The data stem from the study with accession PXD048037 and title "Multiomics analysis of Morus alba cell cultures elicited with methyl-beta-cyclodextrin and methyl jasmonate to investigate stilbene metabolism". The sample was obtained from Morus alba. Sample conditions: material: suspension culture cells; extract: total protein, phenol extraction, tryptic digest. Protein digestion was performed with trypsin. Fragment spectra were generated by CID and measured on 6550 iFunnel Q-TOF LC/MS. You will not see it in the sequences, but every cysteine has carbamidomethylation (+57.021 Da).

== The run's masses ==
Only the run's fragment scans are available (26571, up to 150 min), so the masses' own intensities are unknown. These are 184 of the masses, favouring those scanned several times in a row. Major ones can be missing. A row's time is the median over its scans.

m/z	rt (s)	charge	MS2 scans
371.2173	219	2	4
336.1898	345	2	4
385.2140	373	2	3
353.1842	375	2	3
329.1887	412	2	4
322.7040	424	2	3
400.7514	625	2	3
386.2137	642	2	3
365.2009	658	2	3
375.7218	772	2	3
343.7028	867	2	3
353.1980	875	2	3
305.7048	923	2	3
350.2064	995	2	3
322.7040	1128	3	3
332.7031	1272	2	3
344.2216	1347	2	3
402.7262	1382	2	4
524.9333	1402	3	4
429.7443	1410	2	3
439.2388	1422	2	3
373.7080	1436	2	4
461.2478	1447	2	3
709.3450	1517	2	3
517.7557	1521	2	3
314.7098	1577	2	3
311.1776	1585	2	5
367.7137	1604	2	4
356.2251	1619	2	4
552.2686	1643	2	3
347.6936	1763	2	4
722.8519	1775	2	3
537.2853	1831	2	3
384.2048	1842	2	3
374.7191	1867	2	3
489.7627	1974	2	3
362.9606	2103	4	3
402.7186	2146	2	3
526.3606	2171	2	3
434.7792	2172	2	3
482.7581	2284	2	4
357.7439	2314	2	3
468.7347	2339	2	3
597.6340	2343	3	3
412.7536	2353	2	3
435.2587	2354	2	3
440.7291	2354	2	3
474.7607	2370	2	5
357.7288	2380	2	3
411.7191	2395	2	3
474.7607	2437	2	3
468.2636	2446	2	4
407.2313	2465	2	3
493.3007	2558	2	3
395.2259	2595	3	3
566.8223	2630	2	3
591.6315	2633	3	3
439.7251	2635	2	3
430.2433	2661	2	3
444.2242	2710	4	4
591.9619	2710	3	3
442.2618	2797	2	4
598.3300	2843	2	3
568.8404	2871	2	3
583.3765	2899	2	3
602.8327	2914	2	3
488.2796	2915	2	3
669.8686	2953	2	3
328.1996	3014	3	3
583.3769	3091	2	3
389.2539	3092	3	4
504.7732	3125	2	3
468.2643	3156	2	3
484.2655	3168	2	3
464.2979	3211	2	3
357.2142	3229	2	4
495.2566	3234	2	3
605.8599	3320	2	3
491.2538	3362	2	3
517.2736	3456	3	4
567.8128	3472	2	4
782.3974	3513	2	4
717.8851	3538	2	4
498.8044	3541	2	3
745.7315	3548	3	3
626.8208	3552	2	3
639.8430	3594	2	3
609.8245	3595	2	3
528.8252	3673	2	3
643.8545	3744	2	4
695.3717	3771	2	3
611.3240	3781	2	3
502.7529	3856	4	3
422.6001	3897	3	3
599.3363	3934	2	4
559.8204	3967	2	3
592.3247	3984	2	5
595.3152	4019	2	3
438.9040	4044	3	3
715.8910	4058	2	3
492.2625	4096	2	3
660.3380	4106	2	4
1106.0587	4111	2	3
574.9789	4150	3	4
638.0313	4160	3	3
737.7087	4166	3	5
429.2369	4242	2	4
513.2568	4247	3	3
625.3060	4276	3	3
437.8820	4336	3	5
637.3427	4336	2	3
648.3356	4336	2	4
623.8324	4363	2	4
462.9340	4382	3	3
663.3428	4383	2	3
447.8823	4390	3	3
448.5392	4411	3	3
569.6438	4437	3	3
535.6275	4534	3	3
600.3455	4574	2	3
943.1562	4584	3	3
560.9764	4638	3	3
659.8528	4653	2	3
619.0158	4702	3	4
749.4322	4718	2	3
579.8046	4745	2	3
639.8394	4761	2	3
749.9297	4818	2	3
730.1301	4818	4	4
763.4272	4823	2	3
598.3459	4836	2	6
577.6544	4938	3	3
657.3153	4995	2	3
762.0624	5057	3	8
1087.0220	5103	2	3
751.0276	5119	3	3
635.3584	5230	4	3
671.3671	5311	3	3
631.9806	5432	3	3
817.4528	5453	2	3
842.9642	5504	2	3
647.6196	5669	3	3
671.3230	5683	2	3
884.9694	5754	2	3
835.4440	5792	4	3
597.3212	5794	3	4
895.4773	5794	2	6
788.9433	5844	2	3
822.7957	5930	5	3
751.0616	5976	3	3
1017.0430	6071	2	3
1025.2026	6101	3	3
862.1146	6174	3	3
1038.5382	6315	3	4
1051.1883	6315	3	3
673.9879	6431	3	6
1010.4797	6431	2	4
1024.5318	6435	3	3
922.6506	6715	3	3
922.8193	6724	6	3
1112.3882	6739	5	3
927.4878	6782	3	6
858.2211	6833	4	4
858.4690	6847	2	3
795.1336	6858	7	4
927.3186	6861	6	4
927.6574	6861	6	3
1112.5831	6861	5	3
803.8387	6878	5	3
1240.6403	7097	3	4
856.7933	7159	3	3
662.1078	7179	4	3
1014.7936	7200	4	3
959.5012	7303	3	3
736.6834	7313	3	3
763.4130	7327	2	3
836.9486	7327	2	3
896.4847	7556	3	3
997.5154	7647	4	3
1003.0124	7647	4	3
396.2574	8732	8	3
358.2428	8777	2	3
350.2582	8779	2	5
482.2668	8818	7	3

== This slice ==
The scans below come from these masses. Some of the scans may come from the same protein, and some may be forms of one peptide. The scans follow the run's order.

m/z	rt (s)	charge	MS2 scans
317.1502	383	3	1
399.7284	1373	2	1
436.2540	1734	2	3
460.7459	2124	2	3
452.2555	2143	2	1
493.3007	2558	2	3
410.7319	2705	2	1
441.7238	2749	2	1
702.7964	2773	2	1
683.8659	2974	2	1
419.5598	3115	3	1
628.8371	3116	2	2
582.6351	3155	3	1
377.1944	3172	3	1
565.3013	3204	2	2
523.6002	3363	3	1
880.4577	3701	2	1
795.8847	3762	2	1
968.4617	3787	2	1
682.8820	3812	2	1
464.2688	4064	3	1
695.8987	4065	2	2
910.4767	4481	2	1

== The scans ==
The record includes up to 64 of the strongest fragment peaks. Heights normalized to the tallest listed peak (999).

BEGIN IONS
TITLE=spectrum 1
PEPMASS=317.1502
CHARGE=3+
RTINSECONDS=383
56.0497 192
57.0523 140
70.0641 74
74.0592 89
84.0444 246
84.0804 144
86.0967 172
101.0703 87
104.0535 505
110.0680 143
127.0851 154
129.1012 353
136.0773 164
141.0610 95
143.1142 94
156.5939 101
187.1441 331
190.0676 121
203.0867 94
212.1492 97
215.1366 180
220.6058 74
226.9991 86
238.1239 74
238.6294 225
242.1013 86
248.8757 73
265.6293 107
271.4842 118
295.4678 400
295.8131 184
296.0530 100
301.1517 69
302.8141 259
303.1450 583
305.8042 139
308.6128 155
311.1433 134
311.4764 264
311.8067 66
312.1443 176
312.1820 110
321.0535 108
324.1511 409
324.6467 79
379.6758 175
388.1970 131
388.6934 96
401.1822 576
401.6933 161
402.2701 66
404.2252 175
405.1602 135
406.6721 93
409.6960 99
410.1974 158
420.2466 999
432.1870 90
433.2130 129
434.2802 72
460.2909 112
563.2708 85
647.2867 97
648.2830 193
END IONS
Peaks accounted for: y(2) (312.18), y(2)++ (156.59), y(3)++ (238.12), y(5) (647.29), y(5)++ (324.15), y(6)++ (409.70), b(2) (303.15), y(6)-NH3++ (401.18), precursor-H2O+++ (311.14), precursor-NH3+++ (311.48), imm(M) (104.05), imm(Y) (136.08)
Candidate sequences:
1. MK[+43.0058]GDYHR (confidence 0.55)
2. [+43.0058]-MKGDYHR (confidence 0.15)
Protein: 14-3-3 protein 4 (L484_008661, W9RXJ7, Morus notabilis), if the peptide is right

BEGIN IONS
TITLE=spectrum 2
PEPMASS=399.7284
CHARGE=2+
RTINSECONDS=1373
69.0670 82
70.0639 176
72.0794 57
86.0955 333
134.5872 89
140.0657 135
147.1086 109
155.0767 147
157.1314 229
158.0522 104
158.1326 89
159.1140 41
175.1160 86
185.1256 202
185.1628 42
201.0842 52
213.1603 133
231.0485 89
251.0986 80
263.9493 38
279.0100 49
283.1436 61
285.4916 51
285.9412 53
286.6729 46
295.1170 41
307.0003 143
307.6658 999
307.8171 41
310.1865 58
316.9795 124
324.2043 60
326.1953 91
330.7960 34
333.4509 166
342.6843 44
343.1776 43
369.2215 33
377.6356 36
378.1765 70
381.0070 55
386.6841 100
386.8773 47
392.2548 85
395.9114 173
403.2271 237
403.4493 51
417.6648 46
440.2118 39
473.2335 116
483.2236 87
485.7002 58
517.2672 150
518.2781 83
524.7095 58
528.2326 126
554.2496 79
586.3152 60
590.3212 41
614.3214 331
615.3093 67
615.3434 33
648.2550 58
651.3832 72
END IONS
Peaks accounted for: y(1) (175.12), y(3) (403.23), y(4) (517.27), y(5) (614.32), y(5)++ (307.67), y(6)++ (343.18), b(2) (185.13), a(2) (157.13), int(PNLD) (440.21), imm(P) (70.06), imm(L/I) (86.10)
Candidate sequences:
1. IAPNLDR (confidence 0.30)
Protein: Eukaryotic translation initiation factor 3 subunit E (L484_016559, W9R6I1, Morus notabilis), if the peptide is right

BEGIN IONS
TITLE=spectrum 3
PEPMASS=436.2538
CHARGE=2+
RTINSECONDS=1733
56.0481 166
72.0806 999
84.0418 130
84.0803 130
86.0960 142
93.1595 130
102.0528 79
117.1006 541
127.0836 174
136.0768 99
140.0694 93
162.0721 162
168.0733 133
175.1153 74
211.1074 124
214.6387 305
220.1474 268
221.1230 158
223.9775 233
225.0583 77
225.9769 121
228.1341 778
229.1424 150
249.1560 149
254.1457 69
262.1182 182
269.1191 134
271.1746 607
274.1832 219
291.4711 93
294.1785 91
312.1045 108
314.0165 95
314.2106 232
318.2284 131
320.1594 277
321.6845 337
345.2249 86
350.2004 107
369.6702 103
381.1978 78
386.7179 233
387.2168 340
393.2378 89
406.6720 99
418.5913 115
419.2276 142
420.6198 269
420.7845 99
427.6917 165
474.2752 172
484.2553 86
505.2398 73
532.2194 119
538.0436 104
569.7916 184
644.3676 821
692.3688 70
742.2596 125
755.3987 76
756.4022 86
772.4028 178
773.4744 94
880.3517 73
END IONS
Peaks accounted for: y(2) (274.18), y(3) (345.22), y(4) (474.28), y(5)++ (294.18), y(6) (644.37), y(7)++ (386.72), b(2) (228.13), y(7)-NH3 (755.40), b(2)-NH3 (211.11), imm(V) (72.08), imm(L/I) (86.10)
Candidate sequences:
1. VQGLEAVR (confidence 0.99)
Protein: 14-3-3 protein 4 (L484_008661, W9RXJ7, Morus notabilis)

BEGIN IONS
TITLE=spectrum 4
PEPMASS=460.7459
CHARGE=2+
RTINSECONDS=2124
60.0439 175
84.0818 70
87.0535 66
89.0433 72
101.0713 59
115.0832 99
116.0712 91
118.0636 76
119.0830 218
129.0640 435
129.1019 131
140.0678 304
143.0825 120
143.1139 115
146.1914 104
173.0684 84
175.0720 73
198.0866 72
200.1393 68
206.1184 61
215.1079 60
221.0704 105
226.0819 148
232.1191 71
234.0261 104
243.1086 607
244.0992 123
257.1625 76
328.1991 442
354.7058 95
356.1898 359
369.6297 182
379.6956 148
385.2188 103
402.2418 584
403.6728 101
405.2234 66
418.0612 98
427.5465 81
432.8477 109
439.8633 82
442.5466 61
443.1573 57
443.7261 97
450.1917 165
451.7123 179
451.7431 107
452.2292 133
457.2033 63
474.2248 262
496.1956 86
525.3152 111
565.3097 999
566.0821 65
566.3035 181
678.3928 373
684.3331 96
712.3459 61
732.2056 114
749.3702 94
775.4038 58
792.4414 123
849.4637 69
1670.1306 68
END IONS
Peaks accounted for: y(3) (402.24), y(4) (565.31), y(5) (678.39), y(6) (792.44), y(7) (849.46), b(2) (129.06), b(3) (243.11), b(4) (356.19), y(3)-NH3 (385.22), y(6)-NH3 (775.40), b(3)-NH3 (226.08), a(2) (101.07), a(4) (328.20), precursor-H2O++ (451.74), precursor-NH3++ (452.23)
Candidate sequences:
1. AGNLYNLR (confidence 0.90)
Protein: DA protein (A0A6C0TJ96, Morus alba)

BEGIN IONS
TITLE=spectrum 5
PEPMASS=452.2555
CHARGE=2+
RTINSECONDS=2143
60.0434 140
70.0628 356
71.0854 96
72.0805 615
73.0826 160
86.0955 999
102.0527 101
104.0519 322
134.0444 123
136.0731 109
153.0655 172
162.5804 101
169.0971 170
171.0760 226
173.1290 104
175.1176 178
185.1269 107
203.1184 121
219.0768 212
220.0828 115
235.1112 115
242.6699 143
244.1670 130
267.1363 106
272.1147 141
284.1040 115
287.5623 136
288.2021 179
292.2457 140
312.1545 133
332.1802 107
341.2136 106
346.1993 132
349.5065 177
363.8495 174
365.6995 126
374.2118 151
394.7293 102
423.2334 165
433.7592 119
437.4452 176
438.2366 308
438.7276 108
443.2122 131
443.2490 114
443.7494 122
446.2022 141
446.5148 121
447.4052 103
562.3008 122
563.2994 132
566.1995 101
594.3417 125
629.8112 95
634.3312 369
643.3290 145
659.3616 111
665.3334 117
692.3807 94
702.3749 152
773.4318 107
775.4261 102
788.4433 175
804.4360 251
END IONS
Peaks accounted for: y(1) (175.12), y(2) (288.20), y(4) (563.30), y(5) (634.33), y(6)++ (374.21), y(7) (804.44), b(4) (341.21), y(6)-NH3++ (365.70), precursor-H2O++ (443.25), imm(V) (72.08), imm(L/I) (86.10), imm(M) (104.05), precursor-H2O++ isotope (443.75)
Candidate sequences:
1. VGLAQM[+15.9949]LR (confidence 0.99)
Protein: pyridoxal 5'-phosphate synthase (glutamine hydrolyzing) (L484_022003, W9RXB1, Morus notabilis)

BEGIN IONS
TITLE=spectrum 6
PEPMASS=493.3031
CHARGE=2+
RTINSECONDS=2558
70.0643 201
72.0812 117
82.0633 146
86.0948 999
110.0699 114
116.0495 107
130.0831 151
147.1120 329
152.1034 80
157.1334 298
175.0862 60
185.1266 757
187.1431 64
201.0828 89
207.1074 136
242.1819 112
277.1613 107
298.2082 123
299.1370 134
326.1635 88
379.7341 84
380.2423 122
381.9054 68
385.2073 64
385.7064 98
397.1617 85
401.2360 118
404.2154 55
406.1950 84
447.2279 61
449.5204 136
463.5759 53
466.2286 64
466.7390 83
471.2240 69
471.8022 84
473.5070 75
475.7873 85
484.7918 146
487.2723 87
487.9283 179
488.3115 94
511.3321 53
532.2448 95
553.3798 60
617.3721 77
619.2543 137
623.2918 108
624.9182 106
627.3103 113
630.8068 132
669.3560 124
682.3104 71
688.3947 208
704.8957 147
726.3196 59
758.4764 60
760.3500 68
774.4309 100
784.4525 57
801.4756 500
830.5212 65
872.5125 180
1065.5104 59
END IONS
Peaks accounted for: y(1) (147.11), y(4) (488.31), y(6) (688.39), y(7) (801.48), y(7)++ (401.24), y(8) (872.51), b(2) (185.13), b(3) (298.21), y(1)-NH3 (130.08), y(2)-H2O (242.18), y(7)-NH3 (784.45), a(2) (157.13), precursor-NH3++ (484.79), int(ALAE) (385.21), imm(L/I) (86.09)
Candidate sequences:
1. IALAEK[+43.0058]GIK (confidence 0.85)
Protein: Glutathione S-transferase (L484_002960, W9RU43, Morus notabilis)

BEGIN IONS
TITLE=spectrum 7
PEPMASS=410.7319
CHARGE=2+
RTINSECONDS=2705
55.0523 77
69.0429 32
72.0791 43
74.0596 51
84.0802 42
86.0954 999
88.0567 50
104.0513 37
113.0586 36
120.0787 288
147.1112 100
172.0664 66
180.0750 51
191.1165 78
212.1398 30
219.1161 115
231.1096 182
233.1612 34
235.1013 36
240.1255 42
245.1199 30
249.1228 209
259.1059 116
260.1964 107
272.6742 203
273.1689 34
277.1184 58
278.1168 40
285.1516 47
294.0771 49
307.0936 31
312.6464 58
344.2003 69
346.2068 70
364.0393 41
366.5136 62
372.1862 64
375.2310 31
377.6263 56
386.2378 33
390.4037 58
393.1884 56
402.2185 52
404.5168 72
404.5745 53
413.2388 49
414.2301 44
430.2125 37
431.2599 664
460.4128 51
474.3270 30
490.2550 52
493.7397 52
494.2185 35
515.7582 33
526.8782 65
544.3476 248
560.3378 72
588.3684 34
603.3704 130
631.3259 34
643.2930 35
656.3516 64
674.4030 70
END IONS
Peaks accounted for: y(1) (147.11), y(2) (260.20), y(4) (431.26), y(5) (544.35), y(5)++ (272.67), y(6)++ (346.21), b(2) (277.12), y(4)-NH3 (414.23), b(2)-H2O (259.11), b(3)-H2O (372.19), b(6)-H2O (656.35), a(2) (249.12), precursor-NH3++ (402.22), imm(K-NH3) (84.08), imm(L/I) (86.10), imm(F) (120.08)
Candidate sequences:
1. EFLGNLK (confidence 0.95)
Protein: a variant or close relative of Glutathione S-transferase (L484_002960, W9RU43, Morus notabilis)

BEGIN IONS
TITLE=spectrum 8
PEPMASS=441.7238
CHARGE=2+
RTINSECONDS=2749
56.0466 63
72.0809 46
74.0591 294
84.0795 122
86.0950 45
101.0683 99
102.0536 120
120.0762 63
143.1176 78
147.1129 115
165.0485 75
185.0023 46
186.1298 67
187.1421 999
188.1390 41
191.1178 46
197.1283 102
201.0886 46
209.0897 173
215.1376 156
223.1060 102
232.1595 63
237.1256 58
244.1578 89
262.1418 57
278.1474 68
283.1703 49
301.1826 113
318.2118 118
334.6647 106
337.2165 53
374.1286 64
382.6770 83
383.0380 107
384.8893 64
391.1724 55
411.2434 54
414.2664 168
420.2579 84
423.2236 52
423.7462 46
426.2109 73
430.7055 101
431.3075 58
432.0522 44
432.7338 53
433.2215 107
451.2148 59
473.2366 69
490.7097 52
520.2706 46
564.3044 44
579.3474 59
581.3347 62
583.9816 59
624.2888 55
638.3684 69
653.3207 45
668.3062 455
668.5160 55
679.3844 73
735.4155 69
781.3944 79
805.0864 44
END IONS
Peaks accounted for: y(1) (147.11), y(5) (668.31), y(6) (781.39), b(2) (215.14), b(2)-H2O (197.13), a(1) (74.06), a(2) (187.14), a(3) (301.18), imm(K-NH3) (84.08), imm(L/I) (86.10), imm(E) (102.05)
Candidate sequences:
1. TLNFEMK (confidence 0.80)
Protein: DA protein (A0A6C0TJ96, Morus alba), if the peptide is right

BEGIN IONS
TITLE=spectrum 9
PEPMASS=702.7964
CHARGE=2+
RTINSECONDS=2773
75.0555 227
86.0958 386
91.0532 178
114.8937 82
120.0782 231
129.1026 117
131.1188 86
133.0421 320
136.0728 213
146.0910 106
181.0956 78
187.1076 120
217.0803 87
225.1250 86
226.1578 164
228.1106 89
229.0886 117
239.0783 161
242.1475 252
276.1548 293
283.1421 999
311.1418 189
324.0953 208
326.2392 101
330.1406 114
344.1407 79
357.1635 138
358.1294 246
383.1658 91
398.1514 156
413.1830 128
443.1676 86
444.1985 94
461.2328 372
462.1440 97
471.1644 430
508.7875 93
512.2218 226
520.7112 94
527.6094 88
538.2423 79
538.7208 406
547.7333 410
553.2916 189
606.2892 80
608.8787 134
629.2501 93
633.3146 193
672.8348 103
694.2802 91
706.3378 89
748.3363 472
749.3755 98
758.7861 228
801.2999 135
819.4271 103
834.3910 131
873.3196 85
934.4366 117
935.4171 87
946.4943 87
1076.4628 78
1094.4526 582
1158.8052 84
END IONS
Peaks accounted for: y(2) (276.15), y(4) (461.23), y(6) (633.31), y(7) (748.34), y(8) (934.44), y(9) (1094.45), y(9)++ (547.73), b(2) (311.14), b(3) (471.16), b(6) (873.32), y(1)-H2O (129.10), y(9)-H2O (1076.46), y(9)-H2O++ (538.72), a(2) (283.14), a(3) (443.17), precursor-NH3++ (694.28), int(DT) (217.08), int(CWD) (462.14), imm(F) (120.08), imm(C(cam)) (133.04), imm(Y) (136.07)
Candidate sequences:
1. FYCWDTAGQEK (confidence 0.99)
Protein: GTP-binding nuclear protein (L484_025645, W9RXL6, Morus notabilis)

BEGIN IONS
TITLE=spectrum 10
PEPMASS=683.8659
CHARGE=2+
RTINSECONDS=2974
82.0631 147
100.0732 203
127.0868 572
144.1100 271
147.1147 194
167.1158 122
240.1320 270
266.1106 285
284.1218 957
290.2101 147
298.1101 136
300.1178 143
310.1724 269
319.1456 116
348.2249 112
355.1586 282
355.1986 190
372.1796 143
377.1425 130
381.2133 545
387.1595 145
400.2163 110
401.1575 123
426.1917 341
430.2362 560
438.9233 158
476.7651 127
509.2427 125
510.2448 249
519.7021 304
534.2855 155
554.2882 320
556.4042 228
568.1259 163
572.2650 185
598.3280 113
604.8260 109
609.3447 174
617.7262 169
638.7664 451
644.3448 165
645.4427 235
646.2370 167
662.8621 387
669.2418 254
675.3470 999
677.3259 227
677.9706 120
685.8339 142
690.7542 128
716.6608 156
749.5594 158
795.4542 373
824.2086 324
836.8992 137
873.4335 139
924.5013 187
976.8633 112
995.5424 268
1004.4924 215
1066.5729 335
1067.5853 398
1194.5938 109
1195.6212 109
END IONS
Peaks accounted for: y(1) (147.11), y(2) (310.17), y(3) (381.21), y(7) (795.45), y(8) (924.50), y(9) (995.54), y(10) (1066.57), y(11) (1195.62), b(5) (572.27), b(8) (873.43), b(2)-NH3 (284.12), b(3)-NH3 (355.16), b(4)-NH3 (426.19), precursor-NH3++ (675.35), y(10) isotope (1067.59)
Candidate sequences:
1. K[+43.0058]EAAESTLLAYK (confidence 0.65)
2. [+43.0058]-KEAAESTLLAYK (confidence 0.20)
Protein: 14-3-3 protein 4 (L484_008661, W9RXJ7, Morus notabilis)

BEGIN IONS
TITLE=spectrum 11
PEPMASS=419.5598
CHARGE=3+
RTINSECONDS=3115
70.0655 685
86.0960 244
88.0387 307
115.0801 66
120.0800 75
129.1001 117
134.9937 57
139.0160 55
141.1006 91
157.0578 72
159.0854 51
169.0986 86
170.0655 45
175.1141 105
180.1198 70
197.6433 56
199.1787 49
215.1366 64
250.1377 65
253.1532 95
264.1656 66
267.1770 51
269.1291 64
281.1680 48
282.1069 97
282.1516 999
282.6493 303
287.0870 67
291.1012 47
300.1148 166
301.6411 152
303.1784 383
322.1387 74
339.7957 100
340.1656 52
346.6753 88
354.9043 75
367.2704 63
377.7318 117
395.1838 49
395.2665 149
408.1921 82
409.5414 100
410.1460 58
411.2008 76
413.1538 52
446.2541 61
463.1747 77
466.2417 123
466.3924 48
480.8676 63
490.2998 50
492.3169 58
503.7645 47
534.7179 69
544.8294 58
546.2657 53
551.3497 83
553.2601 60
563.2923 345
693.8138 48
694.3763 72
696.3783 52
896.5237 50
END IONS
Peaks accounted for: y(2) (303.18), y(3) (466.24), y(4) (563.29), y(4)++ (282.15), b(2) (169.10), b(4) (395.27), b(5) (492.32), b(7) (694.38), y(4)-NH3 (546.27), a(2) (141.10), a(4) (367.27), imm(P) (70.07), imm(L/I) (86.10), imm(D) (88.04)
Candidate sequences:
1. APLLPSDPYQR (confidence 0.99)
Protein: Glutathione S-transferase (L484_002960, W9RU43, Morus notabilis)

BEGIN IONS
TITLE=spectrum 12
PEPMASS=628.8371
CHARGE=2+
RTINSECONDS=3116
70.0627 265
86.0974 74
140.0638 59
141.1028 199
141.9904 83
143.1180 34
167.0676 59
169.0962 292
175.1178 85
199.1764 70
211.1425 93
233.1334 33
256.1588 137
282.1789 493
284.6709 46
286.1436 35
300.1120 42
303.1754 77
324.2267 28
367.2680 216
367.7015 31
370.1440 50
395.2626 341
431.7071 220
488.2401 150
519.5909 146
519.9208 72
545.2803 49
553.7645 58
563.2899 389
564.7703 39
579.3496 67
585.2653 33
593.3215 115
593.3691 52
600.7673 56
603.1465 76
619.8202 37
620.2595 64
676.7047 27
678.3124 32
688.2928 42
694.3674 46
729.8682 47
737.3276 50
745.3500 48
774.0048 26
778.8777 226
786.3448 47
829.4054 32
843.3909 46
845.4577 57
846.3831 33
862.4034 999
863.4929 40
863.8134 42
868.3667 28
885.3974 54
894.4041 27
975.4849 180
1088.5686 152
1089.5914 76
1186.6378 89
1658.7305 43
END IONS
Same neutral mass as scan 11, in a different charge state and at about the same time. The peaks in common include scan 11's b(2), b(4), b(7), y(2) and y(4).
Peaks accounted for: y(1) (175.12), y(2) (303.18), y(4) (563.29), y(5) (678.31), y(7) (862.40), y(7)++ (431.71), y(8) (975.48), y(8)++ (488.24), y(9) (1088.57), y(10)++ (593.32), b(2) (169.10), b(3) (282.18), b(4) (395.26), b(6) (579.35), b(7) (694.37), y(4)-H2O (545.28), a(2) (141.10), a(4) (367.27), precursor-H2O++ (619.82), int(PL) (211.14), int(PLL) (324.23), int(PSDPYQ) (688.29), imm(P) (70.06), imm(L/I) (86.10)
Candidate sequences:
1. APLLPSDPYQR (confidence 0.99)
Protein: Glutathione S-transferase (L484_002960, W9RU43, Morus notabilis)

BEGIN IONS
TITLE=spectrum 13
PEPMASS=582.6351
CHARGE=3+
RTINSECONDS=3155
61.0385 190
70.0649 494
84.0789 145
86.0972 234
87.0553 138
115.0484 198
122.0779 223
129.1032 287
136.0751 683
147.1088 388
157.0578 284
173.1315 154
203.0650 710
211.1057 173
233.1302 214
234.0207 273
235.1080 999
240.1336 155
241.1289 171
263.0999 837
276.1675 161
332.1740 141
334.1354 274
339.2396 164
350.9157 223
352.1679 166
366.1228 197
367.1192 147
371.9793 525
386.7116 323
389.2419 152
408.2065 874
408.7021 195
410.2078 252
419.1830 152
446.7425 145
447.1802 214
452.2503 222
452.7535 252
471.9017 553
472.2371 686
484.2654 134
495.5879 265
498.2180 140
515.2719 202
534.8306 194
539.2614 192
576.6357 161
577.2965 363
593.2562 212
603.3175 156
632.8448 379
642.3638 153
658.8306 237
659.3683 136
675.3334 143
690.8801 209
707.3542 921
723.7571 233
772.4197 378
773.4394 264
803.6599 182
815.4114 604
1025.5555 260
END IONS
Peaks accounted for: y(3) (389.24), y(7) (815.41), y(7)++ (408.21), y(9) (1025.56), y(12)++ (690.88), y(13)++ (772.42), b(2) (203.07), b(3) (366.12), b(5) (593.26), y(1)-H2O (129.10), y(11)-NH3++ (632.84), b(4)-H2O (447.18), b(6)-H2O++ (352.17), precursor-H2O+++ (576.64), int(KPI) (339.24), imm(P) (70.06), imm(L/I) (86.10), imm(Y) (136.08)
Candidate sequences:
1. SDYVQKPIPDDVLEK (confidence 0.90)
Protein: DA protein (A0A6C0TJ96, Morus alba)

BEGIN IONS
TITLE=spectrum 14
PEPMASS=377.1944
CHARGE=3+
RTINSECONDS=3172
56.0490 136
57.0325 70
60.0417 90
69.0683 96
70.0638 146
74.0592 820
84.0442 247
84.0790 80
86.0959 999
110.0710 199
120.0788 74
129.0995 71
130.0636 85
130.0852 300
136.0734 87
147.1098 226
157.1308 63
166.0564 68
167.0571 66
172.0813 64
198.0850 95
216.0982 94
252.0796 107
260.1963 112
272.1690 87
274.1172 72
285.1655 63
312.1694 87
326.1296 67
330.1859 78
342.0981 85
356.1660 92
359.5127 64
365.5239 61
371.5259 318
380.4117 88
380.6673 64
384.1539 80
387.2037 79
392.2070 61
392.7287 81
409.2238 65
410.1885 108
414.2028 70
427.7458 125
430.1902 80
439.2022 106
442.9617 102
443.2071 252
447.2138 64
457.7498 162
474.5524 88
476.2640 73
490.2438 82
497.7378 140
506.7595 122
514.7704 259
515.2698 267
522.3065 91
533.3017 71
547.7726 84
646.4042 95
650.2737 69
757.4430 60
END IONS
Peaks accounted for: y(1)++ (74.06), y(2) (260.20), y(4) (533.30), y(7)++ (457.75), y(8)++ (514.77), b(2) (216.10), y(1)-NH3 (130.09), b(2)-H2O (198.09), precursor-NH3+++ (371.53), int(SW) (274.12), int(LSW) (387.20), imm(L/I) (86.10), imm(H) (110.07), y(8)++ isotope (515.27)
Candidate sequences:
1. TNMHLSWIK (confidence 0.90)
Protein: DA protein (A0A6C0TJ96, Morus alba)

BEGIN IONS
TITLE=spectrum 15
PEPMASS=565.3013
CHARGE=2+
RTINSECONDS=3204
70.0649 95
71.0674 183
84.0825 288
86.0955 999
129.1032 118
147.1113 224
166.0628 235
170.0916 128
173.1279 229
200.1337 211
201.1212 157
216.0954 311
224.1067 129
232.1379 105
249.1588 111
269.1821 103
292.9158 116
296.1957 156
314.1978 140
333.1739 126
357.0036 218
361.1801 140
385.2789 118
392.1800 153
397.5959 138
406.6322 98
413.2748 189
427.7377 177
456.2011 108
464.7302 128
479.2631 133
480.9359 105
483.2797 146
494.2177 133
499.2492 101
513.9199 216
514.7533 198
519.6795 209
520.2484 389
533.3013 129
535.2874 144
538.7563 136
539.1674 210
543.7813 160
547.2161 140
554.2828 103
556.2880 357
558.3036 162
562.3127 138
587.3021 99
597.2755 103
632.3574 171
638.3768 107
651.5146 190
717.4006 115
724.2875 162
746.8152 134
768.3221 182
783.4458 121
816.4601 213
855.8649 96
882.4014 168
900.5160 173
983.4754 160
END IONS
Peaks accounted for: y(1) (147.11), y(4) (533.30), y(6) (783.45), b(2) (216.10), b(5) (597.28), b(8) (983.48), precursor-H2O++ (556.29), imm(L/I) (86.10)
Candidate sequences:
1. TNMHLSWIK (confidence 0.85)
Protein: DA protein (A0A6C0TJ96, Morus alba)

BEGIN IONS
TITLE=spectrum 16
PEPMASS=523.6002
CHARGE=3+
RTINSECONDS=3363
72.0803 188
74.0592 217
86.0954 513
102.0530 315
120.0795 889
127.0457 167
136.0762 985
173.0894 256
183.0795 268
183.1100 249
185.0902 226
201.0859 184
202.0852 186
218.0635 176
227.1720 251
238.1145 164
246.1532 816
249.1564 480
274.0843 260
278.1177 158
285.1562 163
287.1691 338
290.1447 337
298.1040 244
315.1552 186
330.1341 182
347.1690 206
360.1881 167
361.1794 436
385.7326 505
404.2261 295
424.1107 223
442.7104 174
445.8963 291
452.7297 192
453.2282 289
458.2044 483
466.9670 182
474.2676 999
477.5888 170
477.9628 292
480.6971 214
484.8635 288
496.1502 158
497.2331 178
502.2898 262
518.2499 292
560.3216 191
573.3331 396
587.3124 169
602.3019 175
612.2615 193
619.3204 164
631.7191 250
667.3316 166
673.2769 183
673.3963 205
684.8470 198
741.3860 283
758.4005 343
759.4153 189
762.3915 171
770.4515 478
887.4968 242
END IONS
Peaks accounted for: -
Candidate sequences: unknown

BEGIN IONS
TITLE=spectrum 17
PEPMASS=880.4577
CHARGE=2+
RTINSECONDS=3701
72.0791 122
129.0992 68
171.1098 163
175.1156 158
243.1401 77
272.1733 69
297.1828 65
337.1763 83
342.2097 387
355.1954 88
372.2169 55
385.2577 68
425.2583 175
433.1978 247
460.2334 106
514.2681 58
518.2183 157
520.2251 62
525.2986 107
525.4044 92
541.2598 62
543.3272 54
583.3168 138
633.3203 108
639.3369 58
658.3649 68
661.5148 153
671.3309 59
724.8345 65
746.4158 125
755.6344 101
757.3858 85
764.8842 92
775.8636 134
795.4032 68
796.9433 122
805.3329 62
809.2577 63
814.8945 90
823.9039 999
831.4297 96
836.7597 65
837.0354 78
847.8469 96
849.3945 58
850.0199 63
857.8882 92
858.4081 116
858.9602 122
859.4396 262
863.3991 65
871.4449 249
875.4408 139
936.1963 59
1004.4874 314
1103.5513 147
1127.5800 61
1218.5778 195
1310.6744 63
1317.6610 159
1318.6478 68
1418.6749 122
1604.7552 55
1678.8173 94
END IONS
Peaks accounted for: -
Candidate sequences: no reliable match

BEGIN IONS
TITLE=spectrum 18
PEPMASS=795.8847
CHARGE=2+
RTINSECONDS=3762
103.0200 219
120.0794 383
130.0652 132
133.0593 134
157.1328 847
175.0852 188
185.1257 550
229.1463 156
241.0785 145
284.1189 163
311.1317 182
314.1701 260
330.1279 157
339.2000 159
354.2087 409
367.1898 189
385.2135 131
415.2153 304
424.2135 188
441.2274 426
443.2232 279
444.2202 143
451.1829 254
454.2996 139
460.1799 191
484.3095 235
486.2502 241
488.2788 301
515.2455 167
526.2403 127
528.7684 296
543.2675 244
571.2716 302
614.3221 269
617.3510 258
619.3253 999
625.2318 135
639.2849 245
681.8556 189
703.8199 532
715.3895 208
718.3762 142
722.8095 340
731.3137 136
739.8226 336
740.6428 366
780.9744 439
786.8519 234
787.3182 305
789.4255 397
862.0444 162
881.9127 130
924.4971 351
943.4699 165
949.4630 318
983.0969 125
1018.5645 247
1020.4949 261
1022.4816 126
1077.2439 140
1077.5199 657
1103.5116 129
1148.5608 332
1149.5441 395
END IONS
Peaks accounted for: -
Candidate sequences: no reliable match

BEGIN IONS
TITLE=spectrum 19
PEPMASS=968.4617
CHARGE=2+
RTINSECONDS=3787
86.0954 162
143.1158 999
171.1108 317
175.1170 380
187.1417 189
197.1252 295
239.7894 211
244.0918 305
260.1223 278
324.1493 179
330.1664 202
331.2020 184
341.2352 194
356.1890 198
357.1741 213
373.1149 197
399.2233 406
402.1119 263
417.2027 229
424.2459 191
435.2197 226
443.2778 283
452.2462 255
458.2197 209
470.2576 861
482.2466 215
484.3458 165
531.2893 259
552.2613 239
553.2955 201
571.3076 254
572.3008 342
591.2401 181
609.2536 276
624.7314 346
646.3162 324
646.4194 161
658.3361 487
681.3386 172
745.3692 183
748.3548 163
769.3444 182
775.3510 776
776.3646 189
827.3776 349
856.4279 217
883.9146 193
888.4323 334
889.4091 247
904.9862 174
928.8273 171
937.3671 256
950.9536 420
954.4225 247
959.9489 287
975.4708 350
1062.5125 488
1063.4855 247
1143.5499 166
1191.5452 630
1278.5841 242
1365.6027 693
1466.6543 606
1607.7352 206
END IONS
Peaks accounted for: y(1) (175.12), y(5) (531.29), y(6) (646.32), y(7) (775.35), y(8) (888.43), y(9) (975.47), y(10) (1062.51), y(11) (1191.55), y(12) (1278.58), y(13) (1365.60), y(14) (1466.65), y(15)++ (769.34), b(2) (171.11), b(4) (399.22), b(5) (470.26), b(6) (571.31), b(7) (658.34), b(8) (745.37), b(5)-H2O (452.25), b(6)-H2O (553.30), b(12)-H2O (1143.55), a(2) (143.12), precursor-NH3++ (959.95), int(ATS) (260.12), int(SLE) (330.17), int(EAGV) (357.17), imm(L/I) (86.10)
Candidate sequences:
1. GLIDATSSESSLEDEAGVR (confidence 0.99)
Protein: Aspartyl aminopeptidase (L484_002684, W9S8L4, Morus notabilis)

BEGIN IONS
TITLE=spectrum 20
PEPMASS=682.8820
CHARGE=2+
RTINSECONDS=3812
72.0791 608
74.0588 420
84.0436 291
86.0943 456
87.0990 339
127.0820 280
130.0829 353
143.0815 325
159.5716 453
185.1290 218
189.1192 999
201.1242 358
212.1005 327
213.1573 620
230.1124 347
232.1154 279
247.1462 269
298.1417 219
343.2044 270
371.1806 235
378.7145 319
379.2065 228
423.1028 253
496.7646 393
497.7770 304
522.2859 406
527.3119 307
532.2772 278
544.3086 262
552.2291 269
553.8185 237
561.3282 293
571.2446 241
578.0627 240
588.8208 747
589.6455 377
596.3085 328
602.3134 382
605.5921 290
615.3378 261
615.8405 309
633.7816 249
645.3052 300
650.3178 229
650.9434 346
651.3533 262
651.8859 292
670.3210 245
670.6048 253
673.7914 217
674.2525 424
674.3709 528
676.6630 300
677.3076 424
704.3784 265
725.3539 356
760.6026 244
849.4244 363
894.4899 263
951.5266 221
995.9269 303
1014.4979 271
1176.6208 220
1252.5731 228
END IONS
Peaks accounted for: y(2) (189.12), y(6) (596.31), y(7) (725.35), y(9) (951.53), b(2) (185.13), b(5) (527.31), b(11) (1176.62), b(11)++ (588.82), b(10)-H2O++ (544.31), b(12)-H2O++ (615.34), precursor-NH3++ (674.37), imm(V) (72.08), imm(T) (74.06), imm(E-H2O) (84.04), imm(L/I) (86.09), b(12)-H2O++ isotope (615.84)
Candidate sequences:
1. LATQILEHAQAAV (confidence 0.99)
Protein: Eukaryotic translation initiation factor 3 subunit E (L484_016559, W9R6I1, Morus notabilis)

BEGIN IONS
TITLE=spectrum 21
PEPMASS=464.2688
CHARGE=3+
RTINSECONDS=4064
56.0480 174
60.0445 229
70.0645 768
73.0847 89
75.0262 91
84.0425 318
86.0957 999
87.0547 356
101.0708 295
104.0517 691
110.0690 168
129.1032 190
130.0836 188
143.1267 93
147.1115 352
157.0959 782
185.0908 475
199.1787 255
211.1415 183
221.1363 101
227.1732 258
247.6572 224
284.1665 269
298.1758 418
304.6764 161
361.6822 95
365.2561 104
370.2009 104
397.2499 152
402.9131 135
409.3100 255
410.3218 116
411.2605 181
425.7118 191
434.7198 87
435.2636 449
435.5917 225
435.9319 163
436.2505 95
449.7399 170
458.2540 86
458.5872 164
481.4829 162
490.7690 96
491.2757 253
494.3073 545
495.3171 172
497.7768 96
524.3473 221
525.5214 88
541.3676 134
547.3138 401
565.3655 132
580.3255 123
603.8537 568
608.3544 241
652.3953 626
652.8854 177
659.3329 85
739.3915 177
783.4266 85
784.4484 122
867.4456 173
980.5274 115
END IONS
Peaks accounted for: y(1) (147.11), y(2) (284.17), y(3) (397.25), y(4) (494.31), y(4)++ (247.66), y(5) (608.35), y(5)++ (304.68), y(6) (739.39), y(6)++ (370.20), y(7) (867.45), y(8) (980.53), y(8)++ (490.77), y(9)++ (547.31), y(10)++ (603.85), b(2) (185.09), b(3) (298.18), b(4) (411.26), b(5) (524.35), b(6) (652.40), y(1)-H2O (129.10), y(6)-NH3++ (361.68), y(7)-NH3++ (425.71), a(1) (60.04), a(2) (157.10), precursor-NH3+++ (458.59), int(LL-CO) (199.18), int(PL) (211.14), int(LL) (227.17), int(PLLLQ) (565.37), imm(P) (70.06), imm(L/I) (86.10), imm(N) (87.05), imm(Q) (101.07), imm(M) (104.05), imm(H) (110.07)
Candidate sequences:
1. SPLLLQMNPIHK (confidence 0.99)
Protein: Glutathione S-transferase (L484_002960, W9RU43, Morus notabilis)

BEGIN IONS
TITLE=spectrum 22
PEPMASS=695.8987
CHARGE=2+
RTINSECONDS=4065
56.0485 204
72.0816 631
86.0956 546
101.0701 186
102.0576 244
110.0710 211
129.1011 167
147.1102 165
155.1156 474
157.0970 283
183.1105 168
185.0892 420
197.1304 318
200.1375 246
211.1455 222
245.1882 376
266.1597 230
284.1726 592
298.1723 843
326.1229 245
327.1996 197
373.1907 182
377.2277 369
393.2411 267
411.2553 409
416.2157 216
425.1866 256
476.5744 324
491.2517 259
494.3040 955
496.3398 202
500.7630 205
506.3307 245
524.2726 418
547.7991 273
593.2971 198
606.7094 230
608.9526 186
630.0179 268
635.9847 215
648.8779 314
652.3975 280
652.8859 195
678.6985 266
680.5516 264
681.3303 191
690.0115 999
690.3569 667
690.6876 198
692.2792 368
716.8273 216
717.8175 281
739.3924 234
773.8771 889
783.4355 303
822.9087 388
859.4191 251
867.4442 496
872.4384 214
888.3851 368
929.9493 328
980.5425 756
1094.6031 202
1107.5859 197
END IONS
Same neutral mass as scan 21, at another charge and at about the same time. The peaks in common include that scan's b(4), b(6), y(1), y(2), y(4), y(6), y(7) and y(8).
Peaks accounted for: y(1) (147.11), y(2) (284.17), y(4) (494.30), y(6) (739.39), y(7) (867.44), y(8) (980.54), b(2) (185.09), b(3) (298.17), b(4) (411.26), b(6) (652.40), b(7) (783.44), y(1)-H2O (129.10), y(2)-H2O (266.16), b(4)-H2O (393.24), b(5)-H2O (506.33), a(2) (157.10), imm(L/I) (86.10), imm(Q) (101.07), imm(H) (110.07)
Candidate sequences:
1. SPLLLQMNPIHK (confidence 0.99)
Protein: Glutathione S-transferase (L484_002960, W9RU43, Morus notabilis)

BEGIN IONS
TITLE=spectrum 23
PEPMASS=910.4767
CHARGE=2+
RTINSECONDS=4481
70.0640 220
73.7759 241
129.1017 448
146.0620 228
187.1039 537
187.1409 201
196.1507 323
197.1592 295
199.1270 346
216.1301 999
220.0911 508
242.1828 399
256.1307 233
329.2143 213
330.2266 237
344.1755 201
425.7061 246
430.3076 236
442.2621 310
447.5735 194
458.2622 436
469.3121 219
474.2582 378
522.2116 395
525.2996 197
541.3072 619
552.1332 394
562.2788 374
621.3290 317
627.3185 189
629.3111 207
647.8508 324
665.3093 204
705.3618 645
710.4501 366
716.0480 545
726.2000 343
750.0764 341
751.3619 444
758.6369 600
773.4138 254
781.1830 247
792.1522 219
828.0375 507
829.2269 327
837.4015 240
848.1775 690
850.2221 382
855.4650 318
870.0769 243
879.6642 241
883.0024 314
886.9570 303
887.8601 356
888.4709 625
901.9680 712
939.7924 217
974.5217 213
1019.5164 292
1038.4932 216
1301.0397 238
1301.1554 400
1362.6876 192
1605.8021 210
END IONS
Peaks accounted for: y(4) (430.31), y(6) (705.36), y(9) (1019.52), y(12) (1362.69), b(2) (216.13), b(3) (329.21), b(4) (458.26), b(8) (888.47), y(1)-H2O (129.10), b(5)-H2O (541.31), b(11)-H2O++ (629.31), precursor-NH3++ (901.97)
Candidate sequences:
1. SKIETELSNICDGILK (confidence 0.90)
Protein: a variant or close relative of 14-3-3 protein 4 (L484_008661, W9RXJ7, Morus notabilis)

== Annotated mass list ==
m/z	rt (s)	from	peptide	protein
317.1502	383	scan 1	MK[+43.0058]GDYHR (uncertain)	14-3-3 protein 4 (W9RXJ7), if the peptide is right
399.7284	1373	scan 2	IAPNLDR (only a guess)	Eukaryotic translation initiation factor 3 subunit E (W9R6I1), if the peptide is right
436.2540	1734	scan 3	VQGLEAVR	14-3-3 protein 4 (W9RXJ7)
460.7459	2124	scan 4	AGNLYNLR	DA protein (A0A6C0TJ96)
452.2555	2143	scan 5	VGLAQM[+15.9949]LR	pyridoxal 5'-phosphate synthase (glutamine hydrolyzing) (W9RXB1)
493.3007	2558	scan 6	IALAEK[+43.0058]GIK	Glutathione S-transferase (W9RU43)
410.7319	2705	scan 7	EFLGNLK	a variant or close relative of Glutathione S-transferase (W9RU43)
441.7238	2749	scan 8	TLNFEMK (uncertain)	DA protein (A0A6C0TJ96), if the peptide is right
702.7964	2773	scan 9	FYCWDTAGQEK	GTP-binding nuclear protein (W9RXL6)
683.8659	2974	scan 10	K[+43.0058]EAAESTLLAYK (site uncertain)	14-3-3 protein 4 (W9RXJ7)
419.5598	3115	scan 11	APLLPSDPYQR	Glutathione S-transferase (W9RU43)
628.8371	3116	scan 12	APLLPSDPYQR	Glutathione S-transferase (W9RU43)
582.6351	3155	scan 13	SDYVQKPIPDDVLEK	DA protein (A0A6C0TJ96)
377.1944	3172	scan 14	TNMHLSWIK	DA protein (A0A6C0TJ96)
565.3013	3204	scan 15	TNMHLSWIK	DA protein (A0A6C0TJ96)
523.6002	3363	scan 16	unlabelled	-
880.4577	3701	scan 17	unlabelled	-
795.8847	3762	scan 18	unlabelled	-
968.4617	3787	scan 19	GLIDATSSESSLEDEAGVR	Aspartyl aminopeptidase (W9S8L4)
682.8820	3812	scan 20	LATQILEHAQAAV	Eukaryotic translation initiation factor 3 subunit E (W9R6I1)
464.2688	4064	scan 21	SPLLLQMNPIHK	Glutathione S-transferase (W9RU43)
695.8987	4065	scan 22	SPLLLQMNPIHK	Glutathione S-transferase (W9RU43)
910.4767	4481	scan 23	SKIETELSNICDGILK	a variant or close relative of 14-3-3 protein 4 (W9RXJ7)

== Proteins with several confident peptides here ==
- Scans 3, 10 and 23: 3 peptides of 14-3-3 protein 4 (L484_008661, W9RXJ7, Morus notabilis) or of its close relatives. Scan 1 may belong here too.
- Scans 4, 13, 14 and 15: 3 peptides of DA protein (A0A6C0TJ96, Morus alba). These scans cover residues 384-398, 436-443 and 457-465 of its 550 residues. Scan 8 may belong here too.
- Scans 6, 7, 11, 12, 21 and 22: 4 peptides of Glutathione S-transferase (L484_002960, W9RU43, Morus notabilis) or of its close relatives.